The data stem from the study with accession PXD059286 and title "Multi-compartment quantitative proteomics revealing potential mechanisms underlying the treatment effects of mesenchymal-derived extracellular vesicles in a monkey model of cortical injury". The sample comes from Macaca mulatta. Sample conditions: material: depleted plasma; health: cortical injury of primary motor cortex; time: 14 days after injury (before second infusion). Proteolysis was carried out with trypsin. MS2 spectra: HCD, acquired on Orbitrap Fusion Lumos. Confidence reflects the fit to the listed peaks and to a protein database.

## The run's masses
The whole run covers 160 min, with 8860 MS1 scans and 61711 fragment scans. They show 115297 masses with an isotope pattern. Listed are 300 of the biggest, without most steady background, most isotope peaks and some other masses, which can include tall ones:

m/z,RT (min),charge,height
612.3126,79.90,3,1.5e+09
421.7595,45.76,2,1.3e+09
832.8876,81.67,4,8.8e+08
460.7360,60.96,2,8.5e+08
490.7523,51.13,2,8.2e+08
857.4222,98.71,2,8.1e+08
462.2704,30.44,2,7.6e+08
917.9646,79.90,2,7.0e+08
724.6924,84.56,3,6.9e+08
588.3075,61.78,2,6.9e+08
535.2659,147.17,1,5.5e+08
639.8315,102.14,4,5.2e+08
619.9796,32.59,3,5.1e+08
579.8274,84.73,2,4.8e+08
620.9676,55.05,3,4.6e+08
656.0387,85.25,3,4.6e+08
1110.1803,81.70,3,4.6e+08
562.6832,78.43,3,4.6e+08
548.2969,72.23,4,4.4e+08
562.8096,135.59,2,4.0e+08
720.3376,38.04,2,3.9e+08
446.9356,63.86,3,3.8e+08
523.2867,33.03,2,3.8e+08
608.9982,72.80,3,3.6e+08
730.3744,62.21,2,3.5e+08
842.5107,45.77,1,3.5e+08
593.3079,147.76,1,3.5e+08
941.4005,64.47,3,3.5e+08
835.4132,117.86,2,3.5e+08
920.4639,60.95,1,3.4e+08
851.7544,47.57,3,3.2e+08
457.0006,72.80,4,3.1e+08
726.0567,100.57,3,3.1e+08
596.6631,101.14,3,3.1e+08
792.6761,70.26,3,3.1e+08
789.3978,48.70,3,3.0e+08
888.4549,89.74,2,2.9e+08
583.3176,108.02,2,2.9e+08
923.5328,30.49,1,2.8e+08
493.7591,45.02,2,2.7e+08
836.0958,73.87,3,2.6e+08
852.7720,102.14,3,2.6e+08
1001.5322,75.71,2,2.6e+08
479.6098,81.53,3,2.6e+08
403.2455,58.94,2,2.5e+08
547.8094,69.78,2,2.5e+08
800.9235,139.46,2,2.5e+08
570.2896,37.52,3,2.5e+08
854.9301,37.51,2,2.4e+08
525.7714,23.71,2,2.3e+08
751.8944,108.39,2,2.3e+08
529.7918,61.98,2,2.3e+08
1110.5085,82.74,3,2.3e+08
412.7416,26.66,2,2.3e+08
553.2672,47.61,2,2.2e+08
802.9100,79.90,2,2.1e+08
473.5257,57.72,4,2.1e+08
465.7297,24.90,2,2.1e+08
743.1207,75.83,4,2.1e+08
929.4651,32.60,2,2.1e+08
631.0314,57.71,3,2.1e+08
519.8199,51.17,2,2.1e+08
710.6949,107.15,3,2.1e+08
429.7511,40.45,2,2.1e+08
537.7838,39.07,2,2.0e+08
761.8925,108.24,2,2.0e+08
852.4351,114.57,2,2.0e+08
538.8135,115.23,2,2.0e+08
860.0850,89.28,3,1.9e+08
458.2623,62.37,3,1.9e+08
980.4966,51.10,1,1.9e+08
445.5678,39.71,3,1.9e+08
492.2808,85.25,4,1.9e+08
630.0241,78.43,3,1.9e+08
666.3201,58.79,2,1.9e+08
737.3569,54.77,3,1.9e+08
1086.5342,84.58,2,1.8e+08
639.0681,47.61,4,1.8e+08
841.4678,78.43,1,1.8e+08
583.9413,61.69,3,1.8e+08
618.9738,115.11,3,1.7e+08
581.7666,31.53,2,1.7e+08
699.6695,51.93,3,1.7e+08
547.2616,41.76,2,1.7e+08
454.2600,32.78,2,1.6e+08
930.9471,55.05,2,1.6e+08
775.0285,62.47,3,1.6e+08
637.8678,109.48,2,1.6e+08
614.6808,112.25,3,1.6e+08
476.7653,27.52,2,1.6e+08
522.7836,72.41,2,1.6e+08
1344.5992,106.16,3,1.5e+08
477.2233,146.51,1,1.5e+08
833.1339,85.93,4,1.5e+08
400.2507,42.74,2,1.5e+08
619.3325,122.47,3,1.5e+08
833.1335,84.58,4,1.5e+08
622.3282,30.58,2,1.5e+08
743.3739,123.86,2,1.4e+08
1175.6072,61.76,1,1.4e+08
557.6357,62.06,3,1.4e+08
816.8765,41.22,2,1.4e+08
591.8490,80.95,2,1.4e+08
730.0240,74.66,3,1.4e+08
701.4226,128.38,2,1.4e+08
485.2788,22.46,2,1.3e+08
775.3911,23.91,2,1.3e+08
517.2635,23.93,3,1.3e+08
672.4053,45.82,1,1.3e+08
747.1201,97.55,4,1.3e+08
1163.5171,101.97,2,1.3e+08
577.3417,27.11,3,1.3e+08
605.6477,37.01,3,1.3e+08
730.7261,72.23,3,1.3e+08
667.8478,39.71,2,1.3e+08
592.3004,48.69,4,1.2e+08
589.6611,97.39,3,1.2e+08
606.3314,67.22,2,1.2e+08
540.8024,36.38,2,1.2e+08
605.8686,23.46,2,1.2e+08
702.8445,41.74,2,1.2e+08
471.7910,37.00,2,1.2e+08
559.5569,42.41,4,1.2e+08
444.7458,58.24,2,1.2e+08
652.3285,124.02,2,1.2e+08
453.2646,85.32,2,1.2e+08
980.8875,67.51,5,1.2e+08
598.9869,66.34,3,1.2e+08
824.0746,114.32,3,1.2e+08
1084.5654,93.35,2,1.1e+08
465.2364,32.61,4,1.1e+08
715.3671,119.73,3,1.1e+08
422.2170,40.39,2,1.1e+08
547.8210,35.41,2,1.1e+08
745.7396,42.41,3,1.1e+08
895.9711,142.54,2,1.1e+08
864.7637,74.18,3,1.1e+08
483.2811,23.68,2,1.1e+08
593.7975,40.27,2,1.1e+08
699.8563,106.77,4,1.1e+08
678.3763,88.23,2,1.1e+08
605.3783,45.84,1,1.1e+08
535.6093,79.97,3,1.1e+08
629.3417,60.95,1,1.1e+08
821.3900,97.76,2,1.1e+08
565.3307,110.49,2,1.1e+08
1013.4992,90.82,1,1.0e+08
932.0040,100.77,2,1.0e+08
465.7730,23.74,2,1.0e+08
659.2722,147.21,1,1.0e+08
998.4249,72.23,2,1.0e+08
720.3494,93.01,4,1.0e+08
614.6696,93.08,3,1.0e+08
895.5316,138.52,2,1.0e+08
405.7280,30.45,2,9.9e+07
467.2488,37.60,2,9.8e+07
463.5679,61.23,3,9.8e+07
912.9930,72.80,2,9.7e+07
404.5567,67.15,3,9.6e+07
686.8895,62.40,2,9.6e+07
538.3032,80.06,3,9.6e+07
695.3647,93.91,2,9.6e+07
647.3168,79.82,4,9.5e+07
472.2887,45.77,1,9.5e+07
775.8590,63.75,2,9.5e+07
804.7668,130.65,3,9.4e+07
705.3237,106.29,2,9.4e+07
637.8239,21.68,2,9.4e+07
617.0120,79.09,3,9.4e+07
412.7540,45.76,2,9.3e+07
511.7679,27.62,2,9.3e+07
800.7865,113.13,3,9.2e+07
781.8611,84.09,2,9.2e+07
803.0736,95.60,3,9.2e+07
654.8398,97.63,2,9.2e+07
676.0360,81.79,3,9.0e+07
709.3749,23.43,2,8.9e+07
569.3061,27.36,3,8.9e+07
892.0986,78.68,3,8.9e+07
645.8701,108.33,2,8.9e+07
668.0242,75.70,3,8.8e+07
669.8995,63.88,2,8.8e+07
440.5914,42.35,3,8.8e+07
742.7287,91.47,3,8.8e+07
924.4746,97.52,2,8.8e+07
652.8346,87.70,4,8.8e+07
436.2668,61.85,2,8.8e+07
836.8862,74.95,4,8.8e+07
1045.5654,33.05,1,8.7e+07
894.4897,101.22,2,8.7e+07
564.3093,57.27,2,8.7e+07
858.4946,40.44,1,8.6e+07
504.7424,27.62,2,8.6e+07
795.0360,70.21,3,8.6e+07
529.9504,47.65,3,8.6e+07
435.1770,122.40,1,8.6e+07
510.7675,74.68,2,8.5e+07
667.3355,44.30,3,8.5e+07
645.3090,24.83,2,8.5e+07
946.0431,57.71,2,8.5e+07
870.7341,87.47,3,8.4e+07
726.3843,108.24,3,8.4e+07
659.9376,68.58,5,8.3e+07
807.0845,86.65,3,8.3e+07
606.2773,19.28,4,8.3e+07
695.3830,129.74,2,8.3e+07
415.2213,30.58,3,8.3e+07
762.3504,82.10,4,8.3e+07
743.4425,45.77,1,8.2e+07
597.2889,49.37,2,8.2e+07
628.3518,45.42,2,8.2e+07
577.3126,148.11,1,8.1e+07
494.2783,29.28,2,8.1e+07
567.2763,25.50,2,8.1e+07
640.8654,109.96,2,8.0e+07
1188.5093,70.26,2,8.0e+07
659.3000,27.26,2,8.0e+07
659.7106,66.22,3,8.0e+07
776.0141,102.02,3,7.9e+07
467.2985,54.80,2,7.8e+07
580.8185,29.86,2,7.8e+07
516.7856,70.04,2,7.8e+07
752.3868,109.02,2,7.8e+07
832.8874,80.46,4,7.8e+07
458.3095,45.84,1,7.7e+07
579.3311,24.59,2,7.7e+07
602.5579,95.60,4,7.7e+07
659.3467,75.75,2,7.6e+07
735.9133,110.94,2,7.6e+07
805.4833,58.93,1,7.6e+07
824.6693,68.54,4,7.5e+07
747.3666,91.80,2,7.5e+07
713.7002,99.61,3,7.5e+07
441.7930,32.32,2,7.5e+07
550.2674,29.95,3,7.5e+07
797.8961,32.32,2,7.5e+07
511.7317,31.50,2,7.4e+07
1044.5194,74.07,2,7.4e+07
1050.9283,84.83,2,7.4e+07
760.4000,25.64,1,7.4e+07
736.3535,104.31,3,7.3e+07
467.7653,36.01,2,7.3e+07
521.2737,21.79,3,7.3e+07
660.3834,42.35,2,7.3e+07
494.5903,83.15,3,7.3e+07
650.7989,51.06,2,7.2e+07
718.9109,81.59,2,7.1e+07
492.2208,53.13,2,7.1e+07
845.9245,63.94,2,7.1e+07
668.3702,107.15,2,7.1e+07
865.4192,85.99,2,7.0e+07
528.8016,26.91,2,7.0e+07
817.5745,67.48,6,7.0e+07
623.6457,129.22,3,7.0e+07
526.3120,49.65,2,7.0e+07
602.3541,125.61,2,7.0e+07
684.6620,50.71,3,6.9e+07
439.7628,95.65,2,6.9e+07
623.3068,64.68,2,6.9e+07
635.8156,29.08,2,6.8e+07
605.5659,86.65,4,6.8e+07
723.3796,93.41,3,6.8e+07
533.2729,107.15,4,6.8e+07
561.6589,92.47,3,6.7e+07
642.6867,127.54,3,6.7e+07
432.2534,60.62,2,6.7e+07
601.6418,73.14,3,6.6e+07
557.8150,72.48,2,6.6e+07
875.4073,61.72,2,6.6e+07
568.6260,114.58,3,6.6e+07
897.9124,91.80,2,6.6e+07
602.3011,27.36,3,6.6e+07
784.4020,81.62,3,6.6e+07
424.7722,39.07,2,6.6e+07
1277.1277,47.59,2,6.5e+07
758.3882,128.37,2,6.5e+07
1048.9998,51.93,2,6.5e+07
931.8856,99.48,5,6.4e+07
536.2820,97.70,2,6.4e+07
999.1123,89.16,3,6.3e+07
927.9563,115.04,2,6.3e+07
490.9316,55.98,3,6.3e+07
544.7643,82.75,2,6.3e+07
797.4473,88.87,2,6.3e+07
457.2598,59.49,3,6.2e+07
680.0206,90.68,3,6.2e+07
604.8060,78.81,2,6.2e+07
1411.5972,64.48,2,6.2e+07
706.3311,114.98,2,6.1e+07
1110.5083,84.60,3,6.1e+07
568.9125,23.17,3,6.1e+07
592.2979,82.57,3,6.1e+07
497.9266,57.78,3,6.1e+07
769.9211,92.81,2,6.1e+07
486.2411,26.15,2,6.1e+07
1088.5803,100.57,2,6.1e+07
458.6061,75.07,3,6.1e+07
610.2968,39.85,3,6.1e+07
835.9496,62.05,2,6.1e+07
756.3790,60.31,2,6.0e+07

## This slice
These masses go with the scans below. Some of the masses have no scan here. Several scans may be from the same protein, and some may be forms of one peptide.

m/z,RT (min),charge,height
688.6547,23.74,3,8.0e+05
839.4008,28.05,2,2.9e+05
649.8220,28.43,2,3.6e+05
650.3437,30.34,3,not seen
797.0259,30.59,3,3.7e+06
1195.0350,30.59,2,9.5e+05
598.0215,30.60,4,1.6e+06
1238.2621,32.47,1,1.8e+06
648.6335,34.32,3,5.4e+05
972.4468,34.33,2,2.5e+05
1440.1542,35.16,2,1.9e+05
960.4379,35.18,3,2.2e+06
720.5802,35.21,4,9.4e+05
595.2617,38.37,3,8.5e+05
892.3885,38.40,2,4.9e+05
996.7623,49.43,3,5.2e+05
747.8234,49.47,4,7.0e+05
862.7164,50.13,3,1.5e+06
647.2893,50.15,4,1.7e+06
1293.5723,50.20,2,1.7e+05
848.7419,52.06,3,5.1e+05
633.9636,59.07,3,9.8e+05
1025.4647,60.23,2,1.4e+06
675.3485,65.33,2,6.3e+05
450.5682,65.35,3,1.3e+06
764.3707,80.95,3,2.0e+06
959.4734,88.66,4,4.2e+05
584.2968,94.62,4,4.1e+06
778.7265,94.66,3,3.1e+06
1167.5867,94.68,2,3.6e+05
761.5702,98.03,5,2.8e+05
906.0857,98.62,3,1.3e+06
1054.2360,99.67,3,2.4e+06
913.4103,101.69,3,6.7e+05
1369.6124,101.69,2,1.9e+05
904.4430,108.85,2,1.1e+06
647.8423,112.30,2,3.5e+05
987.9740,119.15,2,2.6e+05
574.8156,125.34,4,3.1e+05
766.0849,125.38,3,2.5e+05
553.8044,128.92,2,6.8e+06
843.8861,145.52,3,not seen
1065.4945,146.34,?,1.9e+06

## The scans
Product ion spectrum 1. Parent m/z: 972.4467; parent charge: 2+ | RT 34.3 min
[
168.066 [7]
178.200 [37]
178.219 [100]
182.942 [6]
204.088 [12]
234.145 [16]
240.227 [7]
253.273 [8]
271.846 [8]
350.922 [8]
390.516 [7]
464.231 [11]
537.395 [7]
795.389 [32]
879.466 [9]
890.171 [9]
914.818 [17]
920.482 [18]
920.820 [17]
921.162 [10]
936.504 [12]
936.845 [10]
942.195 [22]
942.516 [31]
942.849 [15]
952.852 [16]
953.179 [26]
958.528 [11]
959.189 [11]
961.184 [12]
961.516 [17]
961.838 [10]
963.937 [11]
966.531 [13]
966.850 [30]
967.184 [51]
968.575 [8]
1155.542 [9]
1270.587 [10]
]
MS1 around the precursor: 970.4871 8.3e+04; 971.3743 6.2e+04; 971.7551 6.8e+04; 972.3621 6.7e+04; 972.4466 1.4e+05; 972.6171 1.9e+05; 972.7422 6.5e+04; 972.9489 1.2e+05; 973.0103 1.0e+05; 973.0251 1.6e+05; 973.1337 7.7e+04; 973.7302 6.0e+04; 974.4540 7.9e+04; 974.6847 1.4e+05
Peptide: MATNQKDC(cam)SLPYATESK, 0.90
From: Fibulin-1 (FBLN1, F6PLV7)
Peak assignments: y2 234.145 | y4 464.231 | y7 795.389 | p-NH3++ 963.937 | y10 1155.542 | y11 1270.587

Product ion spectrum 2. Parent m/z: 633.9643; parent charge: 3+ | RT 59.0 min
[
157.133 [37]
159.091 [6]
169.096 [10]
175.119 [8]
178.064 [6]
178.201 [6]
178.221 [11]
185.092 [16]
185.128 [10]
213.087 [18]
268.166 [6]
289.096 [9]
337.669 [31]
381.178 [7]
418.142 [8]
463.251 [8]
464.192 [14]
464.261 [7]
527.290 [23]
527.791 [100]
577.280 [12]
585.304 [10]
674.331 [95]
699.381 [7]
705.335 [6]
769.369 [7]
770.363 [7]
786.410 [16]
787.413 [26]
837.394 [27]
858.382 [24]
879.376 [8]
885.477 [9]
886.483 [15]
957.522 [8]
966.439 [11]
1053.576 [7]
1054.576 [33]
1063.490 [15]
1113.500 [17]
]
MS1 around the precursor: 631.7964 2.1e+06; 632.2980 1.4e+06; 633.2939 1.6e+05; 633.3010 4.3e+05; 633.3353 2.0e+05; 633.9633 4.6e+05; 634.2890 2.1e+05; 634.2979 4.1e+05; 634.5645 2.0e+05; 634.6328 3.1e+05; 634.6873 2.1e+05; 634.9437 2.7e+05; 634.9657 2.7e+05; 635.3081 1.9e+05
Peptide: AIC(cam)QEGKFEYPIC(cam)ER, 0.99
From: Complement factor H related 5 (CFHR2, F7AIJ9)
Peak assignments: a2 157.133 | y1 175.119 | b2 185.128 | internal C(cam)Q 289.096 | y5++ 337.669 | internal C(cam)QE 418.142 | y3 464.192 | y4 577.280 | y5 674.331 | y11-H2O++ 705.335 | b7-H2O 769.369 | y6 837.394 | y13++ 858.382 | y7 966.439 | b9 1063.490 | y8 1113.500

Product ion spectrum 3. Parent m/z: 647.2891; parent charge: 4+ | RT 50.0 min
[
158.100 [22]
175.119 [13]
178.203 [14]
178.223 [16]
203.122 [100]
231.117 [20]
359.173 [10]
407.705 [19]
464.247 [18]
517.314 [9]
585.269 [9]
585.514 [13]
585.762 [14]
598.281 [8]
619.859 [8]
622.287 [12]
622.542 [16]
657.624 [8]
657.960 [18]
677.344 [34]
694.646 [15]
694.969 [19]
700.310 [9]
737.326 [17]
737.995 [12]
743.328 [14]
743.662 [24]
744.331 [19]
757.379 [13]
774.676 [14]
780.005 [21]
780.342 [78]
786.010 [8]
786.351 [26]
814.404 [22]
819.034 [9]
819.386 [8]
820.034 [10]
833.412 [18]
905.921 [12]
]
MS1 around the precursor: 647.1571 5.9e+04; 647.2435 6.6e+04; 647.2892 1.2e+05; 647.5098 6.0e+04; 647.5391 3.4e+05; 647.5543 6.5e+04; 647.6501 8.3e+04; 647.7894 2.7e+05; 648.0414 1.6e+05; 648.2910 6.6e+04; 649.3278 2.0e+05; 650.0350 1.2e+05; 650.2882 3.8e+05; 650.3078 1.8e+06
Peptide: MVQEQC(cam)C(cam)HSQLEELHC(cam)ATGIR, 0.99
From: Fibulin-1 (FBLN1, F6PLV7)
Peak assignments: y1 175.119 | a2 203.122 | b2 231.117 | b3 359.173 | y7++ 407.705 | y8++ 464.247 | y5 517.314 | y16+++ 657.624 | y16+++ isotope 657.960 | y6 677.344 | y17+++ 700.310 | y18+++ 743.328 | y18+++ isotope 743.662 | y13++ 757.379 | y19+++ 786.010 | y7 814.404 | y20+++ 819.034 | y15++ 905.921

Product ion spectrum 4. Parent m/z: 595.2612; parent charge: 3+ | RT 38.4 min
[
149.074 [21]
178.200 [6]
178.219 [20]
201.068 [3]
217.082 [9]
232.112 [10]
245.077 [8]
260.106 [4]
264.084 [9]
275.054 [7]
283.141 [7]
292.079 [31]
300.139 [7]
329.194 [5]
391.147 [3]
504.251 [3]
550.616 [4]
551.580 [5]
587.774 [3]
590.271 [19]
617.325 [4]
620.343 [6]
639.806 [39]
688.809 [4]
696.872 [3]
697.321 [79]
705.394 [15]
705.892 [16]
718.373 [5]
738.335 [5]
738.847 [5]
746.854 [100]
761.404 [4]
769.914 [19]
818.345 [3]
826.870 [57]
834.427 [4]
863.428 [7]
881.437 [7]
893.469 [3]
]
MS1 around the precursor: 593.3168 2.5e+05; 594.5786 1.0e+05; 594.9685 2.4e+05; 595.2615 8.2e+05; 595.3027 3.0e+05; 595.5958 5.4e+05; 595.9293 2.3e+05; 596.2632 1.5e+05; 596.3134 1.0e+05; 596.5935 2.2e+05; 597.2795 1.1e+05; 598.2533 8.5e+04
Peptide: MC(cam)VDVNEC(cam)QRYPGR, 0.90
From: Fibulin-1 (FBLN1, F6PLV7)
Peak assignments: internal C(cam)V-CO 232.112 | internal C(cam)V 260.106 | a2 264.084 | b2 292.079 | y3 329.194 | b3 391.147 | y13+++ 551.580 | y9++ 590.271 | y10++ 639.806 | y11-NH3++ 688.809 | y11++ 697.321 | y12-NH3++ 738.335 | y12++ 746.854 | y13++ 826.870

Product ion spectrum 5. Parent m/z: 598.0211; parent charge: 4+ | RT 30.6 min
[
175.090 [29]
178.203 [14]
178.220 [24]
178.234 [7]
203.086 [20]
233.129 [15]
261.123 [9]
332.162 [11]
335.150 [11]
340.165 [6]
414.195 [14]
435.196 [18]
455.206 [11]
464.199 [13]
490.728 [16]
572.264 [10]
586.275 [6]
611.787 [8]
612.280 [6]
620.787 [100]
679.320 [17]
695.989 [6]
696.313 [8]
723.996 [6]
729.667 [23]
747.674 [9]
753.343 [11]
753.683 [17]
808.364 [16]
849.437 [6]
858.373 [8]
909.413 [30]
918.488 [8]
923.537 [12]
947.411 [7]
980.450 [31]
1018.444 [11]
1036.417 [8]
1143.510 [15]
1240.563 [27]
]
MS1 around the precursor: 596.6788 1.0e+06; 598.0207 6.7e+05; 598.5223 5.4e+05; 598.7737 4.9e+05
Compared with scan 1, this peptide measures about 445.18 Da heavier. Moved by the same mass: that scan's y2 to 679.320 (y5 here), y4 to 909.413 (y7 here), y7 to 1240.563 (y10 here).
Peptide: MATNQKDC(cam)SLPYATESKEC(cam)R, 0.99
From: Fibulin-1 (FBLN1, F6PLV7)
Peak assignments: a2 175.090 | b2 203.086 | internal PY-CO 233.129 | internal PY 261.123 | internal PYA 332.162 | y2 335.150 | y5++ 340.165 | y10+++ 414.195 | y7++ 455.206 | y3 464.199 | y8++ 490.728 | y9++ 572.264 | y10-H2O++ 611.787 | y10-NH3++ 612.280 | y10++ 620.787 | y5 679.320 | y17+++ 695.989 | b12-H2O++ 696.313 | y18+++ 729.667 | y19+++ 753.343 | y19+++ isotope 753.683 | y6 808.364 | y14++ 858.373 | y7 909.413 | y8 980.450 | b9 1036.417 | y9 1143.510 | y10 1240.563

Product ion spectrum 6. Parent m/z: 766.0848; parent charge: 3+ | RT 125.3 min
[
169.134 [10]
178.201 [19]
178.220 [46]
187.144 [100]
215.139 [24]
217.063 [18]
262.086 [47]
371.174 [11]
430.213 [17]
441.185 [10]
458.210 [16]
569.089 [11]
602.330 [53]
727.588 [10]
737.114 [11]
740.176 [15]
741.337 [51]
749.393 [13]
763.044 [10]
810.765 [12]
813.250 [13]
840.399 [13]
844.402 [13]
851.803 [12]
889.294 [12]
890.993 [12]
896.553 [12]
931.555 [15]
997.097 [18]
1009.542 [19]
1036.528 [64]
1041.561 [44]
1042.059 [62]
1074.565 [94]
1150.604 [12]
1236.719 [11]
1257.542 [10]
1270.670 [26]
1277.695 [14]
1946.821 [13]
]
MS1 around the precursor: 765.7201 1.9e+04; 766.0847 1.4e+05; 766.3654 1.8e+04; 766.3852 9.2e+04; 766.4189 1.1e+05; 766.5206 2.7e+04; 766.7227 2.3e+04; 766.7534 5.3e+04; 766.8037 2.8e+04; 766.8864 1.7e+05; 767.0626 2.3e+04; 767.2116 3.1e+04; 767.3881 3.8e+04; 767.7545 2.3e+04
Peptide: TLSDVLQYVKLPVVPHAEC(cam)K, 0.90
From: Mannan-binding lectin serine protease 1 (MASP1, F7HR39)
Peak assignments: a2 187.144 | b2 215.139 | y6++ 371.174 | y6 741.337 | y7 840.399 | y15++ 890.993 | y9 1036.528 | y18++ 1041.561 | y18++ isotope 1042.059 | y11 1277.695

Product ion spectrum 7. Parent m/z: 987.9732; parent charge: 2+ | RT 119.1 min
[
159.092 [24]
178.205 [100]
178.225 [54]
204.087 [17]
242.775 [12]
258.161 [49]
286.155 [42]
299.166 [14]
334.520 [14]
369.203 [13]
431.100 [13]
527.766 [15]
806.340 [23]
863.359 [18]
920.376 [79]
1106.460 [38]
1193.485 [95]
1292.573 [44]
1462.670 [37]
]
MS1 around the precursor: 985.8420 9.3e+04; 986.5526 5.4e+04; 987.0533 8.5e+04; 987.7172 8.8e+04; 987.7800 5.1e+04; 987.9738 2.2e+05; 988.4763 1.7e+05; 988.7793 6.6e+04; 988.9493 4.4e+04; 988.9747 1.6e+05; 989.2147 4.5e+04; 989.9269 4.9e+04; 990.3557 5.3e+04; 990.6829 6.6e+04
Peptide: WVVQGLVSWGGPEEC(cam)GSK, 0.90
From: Mannan-binding lectin serine protease 1 (MASP1, F7HR39)
Peak assignments: imm. W 159.092 | a2 258.161 | b2 286.155 | y7 806.340 | y8 863.359 | y9 920.376 | y10 1106.460 | y11 1193.485 | y12 1292.573 | y14 1462.670

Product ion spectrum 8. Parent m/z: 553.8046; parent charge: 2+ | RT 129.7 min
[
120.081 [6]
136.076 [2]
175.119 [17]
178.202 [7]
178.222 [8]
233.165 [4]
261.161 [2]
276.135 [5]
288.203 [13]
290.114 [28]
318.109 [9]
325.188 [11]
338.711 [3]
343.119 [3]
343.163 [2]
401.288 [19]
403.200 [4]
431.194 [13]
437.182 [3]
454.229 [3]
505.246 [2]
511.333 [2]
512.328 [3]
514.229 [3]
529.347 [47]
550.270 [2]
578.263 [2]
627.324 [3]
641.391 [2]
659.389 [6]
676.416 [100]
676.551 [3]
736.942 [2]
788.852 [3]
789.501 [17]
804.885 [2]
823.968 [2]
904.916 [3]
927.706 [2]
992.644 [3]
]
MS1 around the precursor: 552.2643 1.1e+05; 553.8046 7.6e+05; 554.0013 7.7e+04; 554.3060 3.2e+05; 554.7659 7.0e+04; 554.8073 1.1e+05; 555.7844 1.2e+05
Peptide: no peptide assigned

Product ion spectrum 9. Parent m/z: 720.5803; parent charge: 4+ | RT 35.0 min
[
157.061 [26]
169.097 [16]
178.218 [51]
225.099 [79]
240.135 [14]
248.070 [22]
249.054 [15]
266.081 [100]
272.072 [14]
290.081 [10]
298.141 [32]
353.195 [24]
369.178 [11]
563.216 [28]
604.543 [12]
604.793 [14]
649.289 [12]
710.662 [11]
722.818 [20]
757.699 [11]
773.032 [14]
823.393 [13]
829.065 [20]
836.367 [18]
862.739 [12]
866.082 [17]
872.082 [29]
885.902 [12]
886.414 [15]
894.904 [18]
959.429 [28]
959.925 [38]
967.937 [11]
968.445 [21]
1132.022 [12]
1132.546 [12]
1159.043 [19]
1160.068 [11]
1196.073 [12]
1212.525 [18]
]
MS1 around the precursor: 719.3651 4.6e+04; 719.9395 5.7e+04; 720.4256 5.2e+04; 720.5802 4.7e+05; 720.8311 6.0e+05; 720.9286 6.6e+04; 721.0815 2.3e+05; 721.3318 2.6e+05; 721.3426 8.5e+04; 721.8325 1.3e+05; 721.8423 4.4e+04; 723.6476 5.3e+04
Peptide: SHKSYSC(cam)QVTHEGSTVEKTVAPAEC(cam)S, 0.90
From: Ig-like domain-containing protein (F7DKI0)
Peak assignments: internal AP 169.097 | b2 225.099 | internal APA 240.135 | y2-H2O 248.070 | y2 266.081 | internal EC(cam)-H2O 272.072 | internal EC(cam) 290.081 | internal PAE 298.141 | b3 353.195 | internal APAE 369.178 | y5 563.216 | b11-H2O++ 649.289 | b12++ 722.818 | b21+++ 773.032 | b23+++ 829.065 | b15-H2O++ 836.367 | b24+++ 872.082 | b16-H2O++ 885.902 | b16++ 894.904 | b17++ 959.429 | b17++ isotope 959.925 | b21++ 1159.043

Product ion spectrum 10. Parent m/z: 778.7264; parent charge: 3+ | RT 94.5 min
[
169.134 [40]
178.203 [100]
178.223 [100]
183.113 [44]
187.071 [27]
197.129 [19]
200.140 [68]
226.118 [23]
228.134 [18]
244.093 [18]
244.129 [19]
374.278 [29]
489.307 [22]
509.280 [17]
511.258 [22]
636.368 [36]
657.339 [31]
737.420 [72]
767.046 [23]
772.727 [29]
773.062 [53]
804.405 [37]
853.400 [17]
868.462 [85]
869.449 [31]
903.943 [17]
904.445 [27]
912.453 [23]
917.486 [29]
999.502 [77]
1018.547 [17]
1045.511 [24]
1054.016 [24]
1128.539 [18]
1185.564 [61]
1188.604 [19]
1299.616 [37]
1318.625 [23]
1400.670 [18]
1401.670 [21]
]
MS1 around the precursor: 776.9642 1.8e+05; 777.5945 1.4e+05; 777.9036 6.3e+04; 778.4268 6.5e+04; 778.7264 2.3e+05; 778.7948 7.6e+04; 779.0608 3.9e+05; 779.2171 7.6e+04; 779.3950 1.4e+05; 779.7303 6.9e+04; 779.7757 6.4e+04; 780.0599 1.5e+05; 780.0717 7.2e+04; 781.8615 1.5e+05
Peptide: QVGNKFFLTNGEMMTFDKVK, 0.99
From: Mannose-binding protein C (MBL2, A0A1D5R122)
Peak assignments: internal GE 187.071 | a2 200.140 | b2 228.134 | internal DK 244.129 | y3 374.278 | y4 489.307 | b5-H2O 509.280 | y5 636.368 | b6-NH3 657.339 | y6 737.420 | p-H2O+++ 772.727 | p-NH3+++ 773.062 | b7-NH3 804.405 | y7 868.462 | y15++ 904.445 | b8-NH3 917.486 | y8 999.502 | b9-NH3 1018.547 | y18-NH3++ 1045.511 | y18++ 1054.016 | y9 1128.539 | y10 1185.564 | b11-H2O 1188.604 | y11 1299.616 | b12-NH3 1318.625 | y12 1400.670 | y12 isotope 1401.670

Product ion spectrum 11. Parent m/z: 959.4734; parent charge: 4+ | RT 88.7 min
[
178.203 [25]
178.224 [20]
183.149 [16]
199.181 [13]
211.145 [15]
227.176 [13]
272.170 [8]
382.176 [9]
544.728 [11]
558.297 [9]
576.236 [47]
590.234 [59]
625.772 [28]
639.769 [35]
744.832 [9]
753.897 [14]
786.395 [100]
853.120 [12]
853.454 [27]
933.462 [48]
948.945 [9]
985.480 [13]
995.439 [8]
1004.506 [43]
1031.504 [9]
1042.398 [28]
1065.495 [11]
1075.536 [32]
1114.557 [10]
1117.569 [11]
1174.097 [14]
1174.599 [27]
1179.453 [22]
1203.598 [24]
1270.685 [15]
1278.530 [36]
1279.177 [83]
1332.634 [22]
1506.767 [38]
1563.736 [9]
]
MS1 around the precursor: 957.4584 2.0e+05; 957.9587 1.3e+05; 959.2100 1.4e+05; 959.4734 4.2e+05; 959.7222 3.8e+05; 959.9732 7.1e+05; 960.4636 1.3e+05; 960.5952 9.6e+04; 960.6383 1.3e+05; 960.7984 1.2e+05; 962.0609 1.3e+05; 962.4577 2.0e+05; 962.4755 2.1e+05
Peptide: C(cam)SFTKEEC(cam)HVPILEANVDAKPEKESYE(me)VGDVLK, 0.10; else C(cam)SFTKEEC(cam)HVPILEANVDAKPE(me)KESYEVGDVLK, 0.10; else C(cam)SFTKEEC(cam)HVPILEANVDAKPEKE(me)SYEVGDVLK, 0.10; else C(cam)SFTKEEC(cam)HVPILEANVDAKPEK(me)ESYEVGDVLK, 0.05
The peaks do not settle the modification site.
From: Complement factor H related 5 (CFHR2, F7AIJ9), if the peptide is right
Peak assignments (best match): internal PI-CO 183.149 | internal IL-CO 199.181 | internal PI 211.145 | internal IL 227.176 | b9++ 590.234 | b10++ 639.769 | b12++ 744.832 | y13++ 753.897 | y23+++ 853.120 | y15++ 853.454 | b8 1042.398 | b18++ 1065.495 | y20++ 1117.569 | y21++ 1174.097 | y21++ isotope 1174.599 | b9 1179.453 | y23-NH3++ 1270.685 | b10 1278.530 | y23++ 1279.177 | y13 1506.767

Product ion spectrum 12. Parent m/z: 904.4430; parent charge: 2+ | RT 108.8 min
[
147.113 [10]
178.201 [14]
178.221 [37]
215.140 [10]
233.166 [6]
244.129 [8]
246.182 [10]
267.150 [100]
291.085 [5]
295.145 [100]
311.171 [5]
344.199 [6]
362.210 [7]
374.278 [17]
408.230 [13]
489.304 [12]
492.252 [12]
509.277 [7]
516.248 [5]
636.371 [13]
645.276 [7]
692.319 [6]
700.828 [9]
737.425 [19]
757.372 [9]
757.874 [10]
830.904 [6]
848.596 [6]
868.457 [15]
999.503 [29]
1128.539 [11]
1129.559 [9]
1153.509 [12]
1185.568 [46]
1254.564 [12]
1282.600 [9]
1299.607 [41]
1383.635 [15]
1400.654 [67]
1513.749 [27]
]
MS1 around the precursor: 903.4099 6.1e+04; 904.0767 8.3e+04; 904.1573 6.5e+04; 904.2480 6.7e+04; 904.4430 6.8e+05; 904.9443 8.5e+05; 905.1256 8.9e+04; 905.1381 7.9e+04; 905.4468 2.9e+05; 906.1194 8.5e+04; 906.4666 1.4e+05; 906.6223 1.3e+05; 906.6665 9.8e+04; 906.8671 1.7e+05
Against scan 10, the neutral mass is about 526.29 Da lighter. Shared peaks include scan 10's y5, y6, y7, y8, y9, y10, y11 and y12.
Peptide: FFLTNGEMMTFDKVK, 0.99
From: Mannose-binding protein C (MBL2, A0A1D5R122)
Peak assignments: y1 147.113 | internal LT 215.140 | internal DK 244.129 | y2 246.182 | a2 267.150 | b2 295.145 | internal FLT-H2O 344.199 | internal FLT 362.210 | y3 374.278 | b3 408.230 | y4 489.304 | b4 509.277 | y5 636.371 | y12-NH3++ 692.319 | y12++ 700.828 | y6 737.425 | y13++ 757.372 | y13++ isotope 757.874 | y14++ 830.904 | y7 868.457 | y8 999.503 | y9 1128.539 | y10 1185.568 | y11-NH3 1282.600 | y11 1299.607 | y12-NH3 1383.635 | y12 1400.654 | y13 1513.749

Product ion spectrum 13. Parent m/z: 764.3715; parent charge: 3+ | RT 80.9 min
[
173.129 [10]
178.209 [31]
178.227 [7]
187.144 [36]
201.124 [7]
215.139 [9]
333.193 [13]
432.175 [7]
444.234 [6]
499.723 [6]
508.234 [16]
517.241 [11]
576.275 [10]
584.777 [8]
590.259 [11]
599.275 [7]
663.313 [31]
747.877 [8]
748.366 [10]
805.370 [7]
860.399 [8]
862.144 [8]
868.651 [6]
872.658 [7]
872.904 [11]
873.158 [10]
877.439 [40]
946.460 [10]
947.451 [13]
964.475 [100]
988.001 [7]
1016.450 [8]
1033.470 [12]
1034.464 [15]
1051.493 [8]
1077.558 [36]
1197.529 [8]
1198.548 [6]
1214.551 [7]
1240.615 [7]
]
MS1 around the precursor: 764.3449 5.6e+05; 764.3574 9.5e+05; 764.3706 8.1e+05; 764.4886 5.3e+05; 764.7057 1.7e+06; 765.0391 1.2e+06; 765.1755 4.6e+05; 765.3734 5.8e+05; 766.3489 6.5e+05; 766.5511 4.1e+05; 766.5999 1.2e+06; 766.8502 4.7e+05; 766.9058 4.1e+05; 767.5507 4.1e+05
Peptide: QSNNKYAASSYLSLTSDQWK, 0.90
From: Ig-like domain-containing protein (F7DKI0)
Peak assignments: internal LS-CO 173.129 | internal LT-CO 187.144 | internal LS 201.124 | internal LT 215.139 | y2 333.193 | internal TSDQ 432.175 | b10-H2O++ 517.241 | y4 576.275 | y5 663.313 | y15++ 860.399 | y7 877.439 | y8-H2O 946.460 | y8-NH3 947.451 | y8 964.475 | b10-H2O 1033.470 | b10-NH3 1034.464 | b10 1051.493 | y9 1077.558 | b11-NH3 1197.529 | b11 1214.551 | y10 1240.615

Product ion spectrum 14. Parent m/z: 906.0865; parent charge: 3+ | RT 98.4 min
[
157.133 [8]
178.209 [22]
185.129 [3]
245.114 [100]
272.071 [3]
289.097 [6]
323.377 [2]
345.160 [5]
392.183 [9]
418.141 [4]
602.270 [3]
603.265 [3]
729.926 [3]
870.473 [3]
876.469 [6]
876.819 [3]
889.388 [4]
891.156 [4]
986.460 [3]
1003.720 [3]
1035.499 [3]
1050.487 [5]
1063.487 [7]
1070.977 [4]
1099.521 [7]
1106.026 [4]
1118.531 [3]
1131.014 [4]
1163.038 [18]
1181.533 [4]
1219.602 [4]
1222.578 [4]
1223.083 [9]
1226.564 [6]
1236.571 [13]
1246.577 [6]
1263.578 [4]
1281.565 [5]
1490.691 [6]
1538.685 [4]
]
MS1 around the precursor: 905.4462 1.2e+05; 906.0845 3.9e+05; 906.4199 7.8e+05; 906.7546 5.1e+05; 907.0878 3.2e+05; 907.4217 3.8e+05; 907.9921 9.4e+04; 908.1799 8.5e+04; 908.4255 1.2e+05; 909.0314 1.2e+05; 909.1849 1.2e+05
Relative to scan 2, the neutral mass is about 816.37 Da heavier. Recurring here: that scan's b2 and b9. Shifted by that mass: that scan's y5 to 1490.691 (y12 here).
Peptide: AIC(cam)QEGKFEYPIC(cam)ERSELNFPE, 0.90
From: Complement factor H related 5 (CFHR2, F7AIJ9)
Peak assignments: a2 157.133 | b2 185.129 | y2 245.114 | internal C(cam)Q 289.097 | b3 345.160 | y3 392.183 | internal C(cam)QE 418.141 | a9 1035.499 | b9 1063.487 | b18++ 1106.026 | b19++ 1163.038 | b10 1226.564 | b20++ 1236.571 | y12 1490.691

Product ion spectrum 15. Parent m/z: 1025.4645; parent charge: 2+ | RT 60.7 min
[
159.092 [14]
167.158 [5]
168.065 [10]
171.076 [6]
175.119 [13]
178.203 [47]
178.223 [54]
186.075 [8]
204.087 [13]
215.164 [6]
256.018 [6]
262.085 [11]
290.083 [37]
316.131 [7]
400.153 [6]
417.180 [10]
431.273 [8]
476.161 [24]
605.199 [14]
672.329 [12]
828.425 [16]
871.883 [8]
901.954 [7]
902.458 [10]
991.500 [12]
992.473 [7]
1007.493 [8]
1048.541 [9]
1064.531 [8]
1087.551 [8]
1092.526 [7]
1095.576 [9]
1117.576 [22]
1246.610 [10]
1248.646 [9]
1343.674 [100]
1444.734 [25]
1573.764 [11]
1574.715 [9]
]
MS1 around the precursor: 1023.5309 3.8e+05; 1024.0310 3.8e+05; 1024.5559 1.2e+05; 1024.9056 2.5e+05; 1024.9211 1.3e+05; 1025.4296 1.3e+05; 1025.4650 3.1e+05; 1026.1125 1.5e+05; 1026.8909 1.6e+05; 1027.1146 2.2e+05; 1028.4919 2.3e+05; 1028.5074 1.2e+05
Peptide: no peptide assigned
Several fragments fit a peptide of similar m/z: C(cam)EWETPEGC(cam)EQVLAGKR/2 at m/z 1024.96, with y1 175.119 | b2 290.083 | y4 431.273 | b3 476.161 | b4 605.199 | y10 1117.576 | y12 1343.674 | y14 1573.764

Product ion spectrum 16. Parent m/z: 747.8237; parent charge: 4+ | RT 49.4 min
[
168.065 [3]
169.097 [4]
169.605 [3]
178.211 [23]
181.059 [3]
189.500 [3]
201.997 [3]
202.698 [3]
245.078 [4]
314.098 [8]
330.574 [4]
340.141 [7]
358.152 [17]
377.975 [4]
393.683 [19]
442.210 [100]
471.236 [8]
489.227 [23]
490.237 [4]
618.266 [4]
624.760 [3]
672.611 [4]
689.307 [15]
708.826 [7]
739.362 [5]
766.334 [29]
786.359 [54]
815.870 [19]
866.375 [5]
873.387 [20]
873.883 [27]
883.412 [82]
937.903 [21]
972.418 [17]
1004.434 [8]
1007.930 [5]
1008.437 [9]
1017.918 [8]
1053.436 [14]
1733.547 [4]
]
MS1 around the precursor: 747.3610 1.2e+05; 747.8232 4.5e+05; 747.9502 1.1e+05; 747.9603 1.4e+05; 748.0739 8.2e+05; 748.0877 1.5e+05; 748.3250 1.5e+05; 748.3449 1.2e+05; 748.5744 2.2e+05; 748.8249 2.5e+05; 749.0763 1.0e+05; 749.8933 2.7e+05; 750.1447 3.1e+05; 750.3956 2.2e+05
Peptide: GYHLNEEGTRC(cam)VDVDEC(cam)APPAEPC(cam)GR, 0.99
From: Fibulin-1 (FBLN1, F6PLV7)
Peak assignments: internal AP 169.097 | internal DE 245.078 | b3-H2O 340.141 | b3 358.152 | y7++ 393.683 | y8++ 442.210 | b4 471.236 | y4 489.227 | y5 618.266 | y6 689.307 | b12++ 708.826 | b13++ 766.334 | y7 786.359 | b14++ 815.870 | b23+++ 866.375 | b15++ 873.387 | b15++ isotope 873.883 | y8 883.412 | b16++ 937.903 | b17++ 1017.918 | b18++ 1053.436

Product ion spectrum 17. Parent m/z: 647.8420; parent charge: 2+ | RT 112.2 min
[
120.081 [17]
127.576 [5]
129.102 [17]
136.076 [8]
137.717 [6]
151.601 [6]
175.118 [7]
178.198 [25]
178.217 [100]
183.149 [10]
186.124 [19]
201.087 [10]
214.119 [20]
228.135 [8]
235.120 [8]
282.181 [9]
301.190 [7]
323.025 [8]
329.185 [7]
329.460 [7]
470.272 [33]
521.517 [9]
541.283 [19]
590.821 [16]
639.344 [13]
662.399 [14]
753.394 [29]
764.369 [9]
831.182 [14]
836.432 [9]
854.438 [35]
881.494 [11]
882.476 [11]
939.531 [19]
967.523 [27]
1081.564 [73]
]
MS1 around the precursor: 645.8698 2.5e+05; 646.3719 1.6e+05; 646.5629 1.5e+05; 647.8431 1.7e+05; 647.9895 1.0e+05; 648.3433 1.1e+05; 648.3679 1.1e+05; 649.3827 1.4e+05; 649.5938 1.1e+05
Peptide: unassigned

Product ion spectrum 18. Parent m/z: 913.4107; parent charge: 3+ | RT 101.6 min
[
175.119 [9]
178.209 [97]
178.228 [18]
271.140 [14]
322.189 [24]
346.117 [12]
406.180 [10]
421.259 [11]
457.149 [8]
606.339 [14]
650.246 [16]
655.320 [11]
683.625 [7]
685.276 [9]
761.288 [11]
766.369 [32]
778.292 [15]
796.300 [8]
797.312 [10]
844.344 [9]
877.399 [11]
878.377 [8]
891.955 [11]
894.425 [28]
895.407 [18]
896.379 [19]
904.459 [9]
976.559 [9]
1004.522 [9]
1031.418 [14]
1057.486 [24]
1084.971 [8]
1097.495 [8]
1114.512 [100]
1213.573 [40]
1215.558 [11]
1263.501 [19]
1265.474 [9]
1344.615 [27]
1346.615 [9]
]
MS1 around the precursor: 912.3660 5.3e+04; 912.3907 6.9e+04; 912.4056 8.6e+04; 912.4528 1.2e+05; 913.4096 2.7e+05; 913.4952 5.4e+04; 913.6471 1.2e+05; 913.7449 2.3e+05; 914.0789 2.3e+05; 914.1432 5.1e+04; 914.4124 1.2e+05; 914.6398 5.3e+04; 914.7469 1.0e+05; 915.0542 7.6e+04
Peptide: AAQAQGQSC(cam)EYSLMVGYQC(cam)GQVFR, 0.99
From: Fibulin-1 (FBLN1, F6PLV7)
Peak assignments: y1 175.119 | b3 271.140 | y2 322.189 | internal QC(cam)G 346.117 | y3 421.259 | y5 606.339 | b7 655.320 | y6 766.369 | y7-NH3 877.399 | y7 894.425 | b10 1031.418 | y8 1057.486 | y9-NH3 1097.495 | y9 1114.512 | y10 1213.573 | b12-H2O 1263.501 | y11 1344.615

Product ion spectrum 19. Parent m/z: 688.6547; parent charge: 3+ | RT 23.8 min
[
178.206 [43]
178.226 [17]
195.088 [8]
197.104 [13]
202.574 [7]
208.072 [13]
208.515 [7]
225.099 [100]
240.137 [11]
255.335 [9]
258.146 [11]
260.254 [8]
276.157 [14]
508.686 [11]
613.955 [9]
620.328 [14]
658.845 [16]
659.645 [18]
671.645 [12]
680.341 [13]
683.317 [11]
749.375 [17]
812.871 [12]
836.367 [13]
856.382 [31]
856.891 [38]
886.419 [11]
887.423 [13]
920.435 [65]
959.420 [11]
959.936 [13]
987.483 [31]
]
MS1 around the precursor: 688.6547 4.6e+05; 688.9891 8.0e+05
Peptide: SHKSYSC(cam)QVTHEGSTVEK, 0.99
From: Ig-like domain-containing protein (F7DKI0)
Peak assignments: a2 197.104 | b2 225.099 | y2-H2O 258.146 | y2 276.157 | y16+++ 613.955 | y6 620.328 | y17+++ 659.645 | y7 749.375 | y14++ 812.871 | b15-H2O++ 836.367 | y15++ 856.382 | y8 886.419 | y16++ 920.435 | b17++ 959.420 | y9 987.483

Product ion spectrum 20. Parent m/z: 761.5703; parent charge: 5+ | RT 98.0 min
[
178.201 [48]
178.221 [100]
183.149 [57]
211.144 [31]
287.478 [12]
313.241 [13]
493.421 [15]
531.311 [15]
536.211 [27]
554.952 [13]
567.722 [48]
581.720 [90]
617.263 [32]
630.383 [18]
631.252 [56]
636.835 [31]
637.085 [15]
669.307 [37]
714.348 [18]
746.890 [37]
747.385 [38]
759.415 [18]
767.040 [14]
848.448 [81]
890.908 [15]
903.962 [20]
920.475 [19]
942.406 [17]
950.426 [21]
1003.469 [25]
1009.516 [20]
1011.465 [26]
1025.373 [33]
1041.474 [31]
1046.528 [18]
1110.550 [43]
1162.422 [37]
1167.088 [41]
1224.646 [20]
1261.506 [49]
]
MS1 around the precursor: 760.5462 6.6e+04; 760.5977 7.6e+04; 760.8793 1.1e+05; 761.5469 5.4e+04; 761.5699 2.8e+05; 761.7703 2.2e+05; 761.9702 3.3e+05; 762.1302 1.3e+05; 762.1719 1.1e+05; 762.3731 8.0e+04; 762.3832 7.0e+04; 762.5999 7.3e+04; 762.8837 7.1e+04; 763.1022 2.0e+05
Peptide: C(pyrocam)SFTKEEC(cam)HVPILEANVDAKPEKESYEVGDVLK, 0.35
From: Complement factor H related 5 (CFHR2, F7AIJ9), if the peptide is right
Peak assignments: internal PI-CO 183.149 | internal PI 211.144 | y5 531.311 | b9++ 581.720 | y6 630.383 | b10++ 631.252 | y13++ 746.890 | y13++ isotope 747.385 | y7 759.415 | y23+++ 848.448 | y16++ 903.962 | y9 1009.516 | b8 1025.373 | y20++ 1110.550 | b9 1162.422 | y21++ 1167.088 | b10 1261.506

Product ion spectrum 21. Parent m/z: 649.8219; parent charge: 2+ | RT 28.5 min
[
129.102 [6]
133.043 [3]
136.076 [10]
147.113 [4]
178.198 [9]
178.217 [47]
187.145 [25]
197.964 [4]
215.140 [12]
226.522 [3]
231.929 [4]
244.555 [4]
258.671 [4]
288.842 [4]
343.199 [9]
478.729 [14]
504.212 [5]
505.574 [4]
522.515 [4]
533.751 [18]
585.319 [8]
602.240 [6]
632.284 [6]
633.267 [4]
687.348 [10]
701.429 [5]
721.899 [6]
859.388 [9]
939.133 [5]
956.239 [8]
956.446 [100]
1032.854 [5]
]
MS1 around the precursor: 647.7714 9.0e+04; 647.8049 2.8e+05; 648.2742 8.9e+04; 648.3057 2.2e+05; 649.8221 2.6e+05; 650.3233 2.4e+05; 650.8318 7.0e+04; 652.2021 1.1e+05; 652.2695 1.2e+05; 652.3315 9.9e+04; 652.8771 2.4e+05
Peptide: TLQPGDGEASAPR, 0.90
From: Multiple epidermal growth factor-like domains protein 8 (MEGF8, A0A1D5Q5S1)
Peak assignments: a2 187.145 | b2 215.140 | b3 343.199 | y10++ 478.729 | y11-H2O++ 533.751 | y7 687.348 | y9 859.388 | b10 956.446

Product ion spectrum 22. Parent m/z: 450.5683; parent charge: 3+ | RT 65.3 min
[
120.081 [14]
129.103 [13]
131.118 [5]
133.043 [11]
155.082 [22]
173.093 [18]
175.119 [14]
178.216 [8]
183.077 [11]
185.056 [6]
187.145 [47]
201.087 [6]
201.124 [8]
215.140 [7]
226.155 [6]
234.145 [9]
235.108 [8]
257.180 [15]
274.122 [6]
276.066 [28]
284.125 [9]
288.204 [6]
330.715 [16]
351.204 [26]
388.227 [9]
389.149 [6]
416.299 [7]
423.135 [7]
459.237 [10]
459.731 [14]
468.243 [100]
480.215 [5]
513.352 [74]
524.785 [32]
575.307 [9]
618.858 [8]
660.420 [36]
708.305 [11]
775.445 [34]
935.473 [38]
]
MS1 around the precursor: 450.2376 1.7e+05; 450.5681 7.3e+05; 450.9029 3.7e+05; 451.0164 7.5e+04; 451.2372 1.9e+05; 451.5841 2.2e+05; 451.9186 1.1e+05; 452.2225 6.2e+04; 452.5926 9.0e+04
Peptide: EATLC(cam)DFPKIR, 0.99
From: Complement factor H related 5 (CFHR2, F7AIJ9)
Peak assignments: imm. F 120.081 | imm. C(cam) 133.043 | a2 173.093 | y1 175.119 | b2-H2O 183.077 | internal TL-CO 187.145 | b2 201.087 | internal TL 215.140 | internal PK 226.155 | y4++ 257.180 | internal LC(cam) 274.122 | internal C(cam)D 276.066 | b3-H2O 284.125 | y2 288.204 | y5++ 330.715 | y6++ 388.227 | internal LC(cam)D 389.149 | y3 416.299 | internal C(cam)DF 423.135 | y7-H2O++ 459.237 | y7-NH3++ 459.731 | y7++ 468.243 | y4 513.352 | y8++ 524.785 | y9++ 575.307 | y5 660.420 | y6 775.445 | y7 935.473

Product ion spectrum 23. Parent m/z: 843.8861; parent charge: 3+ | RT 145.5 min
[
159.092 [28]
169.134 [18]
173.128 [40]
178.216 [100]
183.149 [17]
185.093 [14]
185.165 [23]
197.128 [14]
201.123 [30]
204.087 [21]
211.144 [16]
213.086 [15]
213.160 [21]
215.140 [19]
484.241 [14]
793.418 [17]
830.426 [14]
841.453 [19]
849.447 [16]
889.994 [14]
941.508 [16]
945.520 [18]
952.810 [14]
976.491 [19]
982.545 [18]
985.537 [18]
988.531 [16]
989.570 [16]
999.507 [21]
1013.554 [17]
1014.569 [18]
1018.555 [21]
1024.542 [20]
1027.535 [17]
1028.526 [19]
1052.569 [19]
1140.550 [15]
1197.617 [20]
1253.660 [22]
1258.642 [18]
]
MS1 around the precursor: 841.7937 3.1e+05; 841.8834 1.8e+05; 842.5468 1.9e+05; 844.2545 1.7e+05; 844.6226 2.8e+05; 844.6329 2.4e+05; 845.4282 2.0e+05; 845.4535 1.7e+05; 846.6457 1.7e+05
Peptide: unidentified

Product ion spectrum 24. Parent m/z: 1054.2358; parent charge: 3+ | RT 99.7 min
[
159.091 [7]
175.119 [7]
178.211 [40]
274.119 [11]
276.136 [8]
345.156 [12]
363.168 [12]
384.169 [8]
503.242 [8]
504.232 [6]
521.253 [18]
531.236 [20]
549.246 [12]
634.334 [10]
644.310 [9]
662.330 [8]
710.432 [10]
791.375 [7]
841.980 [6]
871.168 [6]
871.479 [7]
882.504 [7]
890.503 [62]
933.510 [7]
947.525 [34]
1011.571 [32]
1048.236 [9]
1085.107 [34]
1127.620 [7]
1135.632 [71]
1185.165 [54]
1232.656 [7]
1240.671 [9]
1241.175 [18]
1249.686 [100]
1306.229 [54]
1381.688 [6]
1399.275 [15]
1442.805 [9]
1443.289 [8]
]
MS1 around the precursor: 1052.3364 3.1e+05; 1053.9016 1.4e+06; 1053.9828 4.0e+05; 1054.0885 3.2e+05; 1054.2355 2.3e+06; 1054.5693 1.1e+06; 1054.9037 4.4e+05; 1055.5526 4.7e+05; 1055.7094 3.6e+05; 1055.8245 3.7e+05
Peptide: none found
Several fragments fit a peptide of similar m/z: AGFSWIEVTFKNPPVRVHASPEHVVVTR/3 at m/z 1053.90, with y1 175.119 | b3 276.136 | b4 363.168 | b5 549.246 | b6 662.330 | y6 710.432 | b7 791.375

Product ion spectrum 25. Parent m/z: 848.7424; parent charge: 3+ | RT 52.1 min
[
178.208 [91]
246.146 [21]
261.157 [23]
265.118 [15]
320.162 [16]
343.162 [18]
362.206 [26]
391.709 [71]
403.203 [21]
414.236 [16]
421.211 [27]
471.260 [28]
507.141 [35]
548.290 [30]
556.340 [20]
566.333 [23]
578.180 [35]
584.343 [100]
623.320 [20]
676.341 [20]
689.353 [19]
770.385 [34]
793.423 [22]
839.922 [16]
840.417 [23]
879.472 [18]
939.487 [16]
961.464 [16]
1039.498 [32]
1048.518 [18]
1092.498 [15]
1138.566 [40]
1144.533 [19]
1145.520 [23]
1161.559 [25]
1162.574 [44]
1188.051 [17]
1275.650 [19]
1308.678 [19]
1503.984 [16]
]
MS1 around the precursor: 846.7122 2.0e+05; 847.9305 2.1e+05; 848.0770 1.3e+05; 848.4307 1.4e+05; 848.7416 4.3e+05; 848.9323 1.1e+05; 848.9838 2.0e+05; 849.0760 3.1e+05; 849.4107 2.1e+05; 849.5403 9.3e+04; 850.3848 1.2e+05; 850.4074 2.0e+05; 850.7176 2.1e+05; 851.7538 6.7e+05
Peptide: not identified

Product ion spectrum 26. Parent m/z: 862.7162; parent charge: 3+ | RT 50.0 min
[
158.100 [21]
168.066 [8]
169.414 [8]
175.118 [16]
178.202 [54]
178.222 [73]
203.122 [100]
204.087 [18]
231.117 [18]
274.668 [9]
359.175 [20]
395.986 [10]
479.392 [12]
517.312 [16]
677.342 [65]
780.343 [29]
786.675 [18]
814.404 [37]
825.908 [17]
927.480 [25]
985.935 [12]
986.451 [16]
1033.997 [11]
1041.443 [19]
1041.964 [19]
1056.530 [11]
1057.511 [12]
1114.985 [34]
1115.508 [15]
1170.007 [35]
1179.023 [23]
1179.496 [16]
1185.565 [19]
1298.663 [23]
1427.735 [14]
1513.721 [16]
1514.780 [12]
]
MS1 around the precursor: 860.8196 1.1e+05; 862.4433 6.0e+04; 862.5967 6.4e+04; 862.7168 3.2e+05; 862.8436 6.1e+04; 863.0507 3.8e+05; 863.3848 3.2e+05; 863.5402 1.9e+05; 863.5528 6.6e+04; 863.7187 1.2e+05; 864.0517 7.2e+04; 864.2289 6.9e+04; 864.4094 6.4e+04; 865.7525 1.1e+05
Same neutral mass as scan 3, in a different charge state and at about the same time. The peaks in common include that scan's b2, b3, y1, y5, y6 and y7.
Peptide: MVQEQC(cam)C(cam)HSQLEELHC(cam)ATGIR, 0.99
From: Fibulin-1 (FBLN1, F6PLV7)
Peak assignments: y1 175.118 | a2 203.122 | b2 231.117 | b3 359.175 | y5 517.312 | y6 677.342 | y7 814.404 | y14++ 825.908 | y8 927.480 | y16++ 985.935 | y17-NH3++ 1041.443 | y9 1056.530 | y19-NH3++ 1170.007 | y10 1185.565 | y11 1298.663

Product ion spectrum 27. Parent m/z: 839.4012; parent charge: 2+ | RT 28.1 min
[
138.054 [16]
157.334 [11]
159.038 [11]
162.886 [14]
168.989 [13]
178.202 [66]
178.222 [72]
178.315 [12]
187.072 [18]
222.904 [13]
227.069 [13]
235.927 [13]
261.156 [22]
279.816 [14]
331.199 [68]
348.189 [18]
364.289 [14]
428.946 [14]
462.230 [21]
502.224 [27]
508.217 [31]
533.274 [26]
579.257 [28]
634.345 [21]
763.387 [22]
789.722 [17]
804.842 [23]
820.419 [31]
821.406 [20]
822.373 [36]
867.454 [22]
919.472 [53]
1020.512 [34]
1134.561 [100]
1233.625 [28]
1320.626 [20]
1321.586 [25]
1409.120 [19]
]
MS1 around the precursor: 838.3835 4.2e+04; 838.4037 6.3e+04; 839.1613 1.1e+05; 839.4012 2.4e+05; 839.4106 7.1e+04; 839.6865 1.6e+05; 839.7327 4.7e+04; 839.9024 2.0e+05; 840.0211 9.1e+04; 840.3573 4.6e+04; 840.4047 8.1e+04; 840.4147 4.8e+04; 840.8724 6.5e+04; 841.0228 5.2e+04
Peptide: ADGNSVNTGVETTTPSK, 0.99
From: a variant or close relative of Ig-like domain-containing protein (F7DKI0)
Peak assignments: b2 187.072 | y3 331.199 | y6 634.345 | y7 763.387 | y9 919.472 | y10 1020.512 | y11 1134.561 | y12 1233.625

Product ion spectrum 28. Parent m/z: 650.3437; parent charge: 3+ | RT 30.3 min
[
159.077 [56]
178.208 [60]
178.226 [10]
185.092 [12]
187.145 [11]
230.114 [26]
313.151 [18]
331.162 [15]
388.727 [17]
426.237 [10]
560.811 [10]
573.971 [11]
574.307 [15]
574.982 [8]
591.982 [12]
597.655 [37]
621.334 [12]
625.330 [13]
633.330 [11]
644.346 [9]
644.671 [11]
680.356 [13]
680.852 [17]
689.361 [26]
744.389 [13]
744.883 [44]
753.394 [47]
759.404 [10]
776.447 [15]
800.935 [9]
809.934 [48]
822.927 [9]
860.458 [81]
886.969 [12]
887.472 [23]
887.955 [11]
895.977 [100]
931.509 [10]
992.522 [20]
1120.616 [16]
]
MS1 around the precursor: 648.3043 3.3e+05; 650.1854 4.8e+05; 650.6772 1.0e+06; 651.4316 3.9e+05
Peptide: SAATLQQEKTDTVRC(cam)IK, 0.99
From: Fibulin-1 (FBLN1, F6PLV7)
Peak assignments: b2 159.077 | b3 230.114 | b4-H2O 313.151 | b4 331.162 | y6++ 388.727 | b5-H2O 426.237 | y9++ 560.811 | y14+++ 573.971 | y14+++ isotope 574.307 | y15+++ 597.655 | y16+++ 621.334 | y10++ 625.330 | p-H2O+++ 644.346 | p-NH3+++ 644.671 | y11-H2O++ 680.356 | y11-NH3++ 680.852 | y11++ 689.361 | y12-H2O++ 744.389 | y12-NH3++ 744.883 | y12++ 753.394 | y6 776.447 | y13-H2O++ 800.935 | y13++ 809.934 | y14++ 860.458 | y15-H2O++ 886.969 | y15-H2O++ isotope 887.472 | y15++ 895.977 | y8 992.522 | y9 1120.616

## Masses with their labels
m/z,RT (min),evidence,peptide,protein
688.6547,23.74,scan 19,SHKSYSC(cam)QVTHEGSTVEK,Ig-like domain-containing protein (F7DKI0)
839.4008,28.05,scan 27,ADGNSVNTGVETTTPSK,a variant or close relative of Ig-like domain-containing protein (F7DKI0)
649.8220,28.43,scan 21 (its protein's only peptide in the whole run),TLQPGDGEASAPR,MEGF8 (rests on one peptide)
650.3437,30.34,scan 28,SAATLQQEKTDTVRC(cam)IK,FBLN1
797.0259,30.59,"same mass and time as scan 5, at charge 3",MATNQKDC(cam)SLPYATESKEC(cam)R,FBLN1
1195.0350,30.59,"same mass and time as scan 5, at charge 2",MATNQKDC(cam)SLPYATESKEC(cam)R,FBLN1
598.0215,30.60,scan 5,MATNQKDC(cam)SLPYATESKEC(cam)R,FBLN1
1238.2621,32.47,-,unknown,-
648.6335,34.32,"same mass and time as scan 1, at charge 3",MATNQKDC(cam)SLPYATESK,FBLN1
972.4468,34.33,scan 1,MATNQKDC(cam)SLPYATESK,FBLN1
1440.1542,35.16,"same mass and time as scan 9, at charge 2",SHKSYSC(cam)QVTHEGSTVEKTVAPAEC(cam)S,Ig-like domain-containing protein (F7DKI0)
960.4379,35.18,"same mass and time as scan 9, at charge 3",SHKSYSC(cam)QVTHEGSTVEKTVAPAEC(cam)S,Ig-like domain-containing protein (F7DKI0)
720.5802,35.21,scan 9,SHKSYSC(cam)QVTHEGSTVEKTVAPAEC(cam)S,Ig-like domain-containing protein (F7DKI0)
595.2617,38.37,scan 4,MC(cam)VDVNEC(cam)QRYPGR,FBLN1
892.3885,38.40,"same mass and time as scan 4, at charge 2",MC(cam)VDVNEC(cam)QRYPGR,FBLN1
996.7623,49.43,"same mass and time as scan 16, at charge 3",GYHLNEEGTRC(cam)VDVDEC(cam)APPAEPC(cam)GR,FBLN1
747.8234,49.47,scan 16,GYHLNEEGTRC(cam)VDVDEC(cam)APPAEPC(cam)GR,FBLN1
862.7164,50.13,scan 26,MVQEQC(cam)C(cam)HSQLEELHC(cam)ATGIR,FBLN1
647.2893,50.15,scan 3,MVQEQC(cam)C(cam)HSQLEELHC(cam)ATGIR,FBLN1
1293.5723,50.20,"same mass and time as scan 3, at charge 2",MVQEQC(cam)C(cam)HSQLEELHC(cam)ATGIR,FBLN1
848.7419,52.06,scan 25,unknown,-
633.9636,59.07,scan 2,AIC(cam)QEGKFEYPIC(cam)ER,CFHR2
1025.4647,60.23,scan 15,unknown,-
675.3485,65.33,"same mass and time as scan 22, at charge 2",EATLC(cam)DFPKIR,CFHR2
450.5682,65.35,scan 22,EATLC(cam)DFPKIR,CFHR2
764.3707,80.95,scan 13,QSNNKYAASSYLSLTSDQWK,Ig-like domain-containing protein (F7DKI0)
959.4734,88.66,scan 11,C(cam)SFTKEEC(cam)HVPILEANVDAKPEKESYE(me)VGDVLK (only a guess),"CFHR2, if the peptide is right"
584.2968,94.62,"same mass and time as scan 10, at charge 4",QVGNKFFLTNGEMMTFDKVK,MBL2
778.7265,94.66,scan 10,QVGNKFFLTNGEMMTFDKVK,MBL2
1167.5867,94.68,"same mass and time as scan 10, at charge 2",QVGNKFFLTNGEMMTFDKVK,MBL2
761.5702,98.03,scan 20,C(pyrocam)SFTKEEC(cam)HVPILEANVDAKPEKESYEVGDVLK (only a guess),"CFHR2, if the peptide is right"
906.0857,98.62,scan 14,AIC(cam)QEGKFEYPIC(cam)ERSELNFPE,CFHR2
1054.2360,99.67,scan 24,unknown,-
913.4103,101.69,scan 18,AAQAQGQSC(cam)EYSLMVGYQC(cam)GQVFR,FBLN1
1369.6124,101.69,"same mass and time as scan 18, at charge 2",AAQAQGQSC(cam)EYSLMVGYQC(cam)GQVFR,FBLN1
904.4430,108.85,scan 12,FFLTNGEMMTFDKVK,MBL2
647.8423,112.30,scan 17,unknown,-
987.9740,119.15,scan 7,WVVQGLVSWGGPEEC(cam)GSK,MASP1
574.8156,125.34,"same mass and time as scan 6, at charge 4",TLSDVLQYVKLPVVPHAEC(cam)K,MASP1
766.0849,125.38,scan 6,TLSDVLQYVKLPVVPHAEC(cam)K,MASP1
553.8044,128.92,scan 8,unknown,-
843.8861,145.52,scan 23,unknown,-
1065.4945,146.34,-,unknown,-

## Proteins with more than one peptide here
- Scans 1, 3, 4, 5, 16, 18, 26 and 28: 7 peptides of Fibulin-1 (FBLN1, F6PLV7). These scans cover residues 43-83, 118-141, 344-369, 396-409 and 563-579 of its 703 residues.
- Scans 2, 14 and 22: 3 peptides of Complement factor H related 5 (CFHR2, F7AIJ9). These scans cover residues 19-29 and 556-577 of its 577 residues. Scans 11 and 20 may belong here too.
- Scans 6 and 7: 2 peptides of Mannan-binding lectin serine protease 1 (MASP1, F7HR39). These scans cover residues 637-656 and 703-720 of its 753 residues.
- Scans 9, 13, 19 and 27: 4 peptides of Ig-like domain-containing protein (F7DKI0) or of its close relatives.
- Scans 10 and 12: 2 peptides of Mannose-binding protein C (MBL2, A0A1D5R122). These scans cover residues 140-159 of its 255 residues.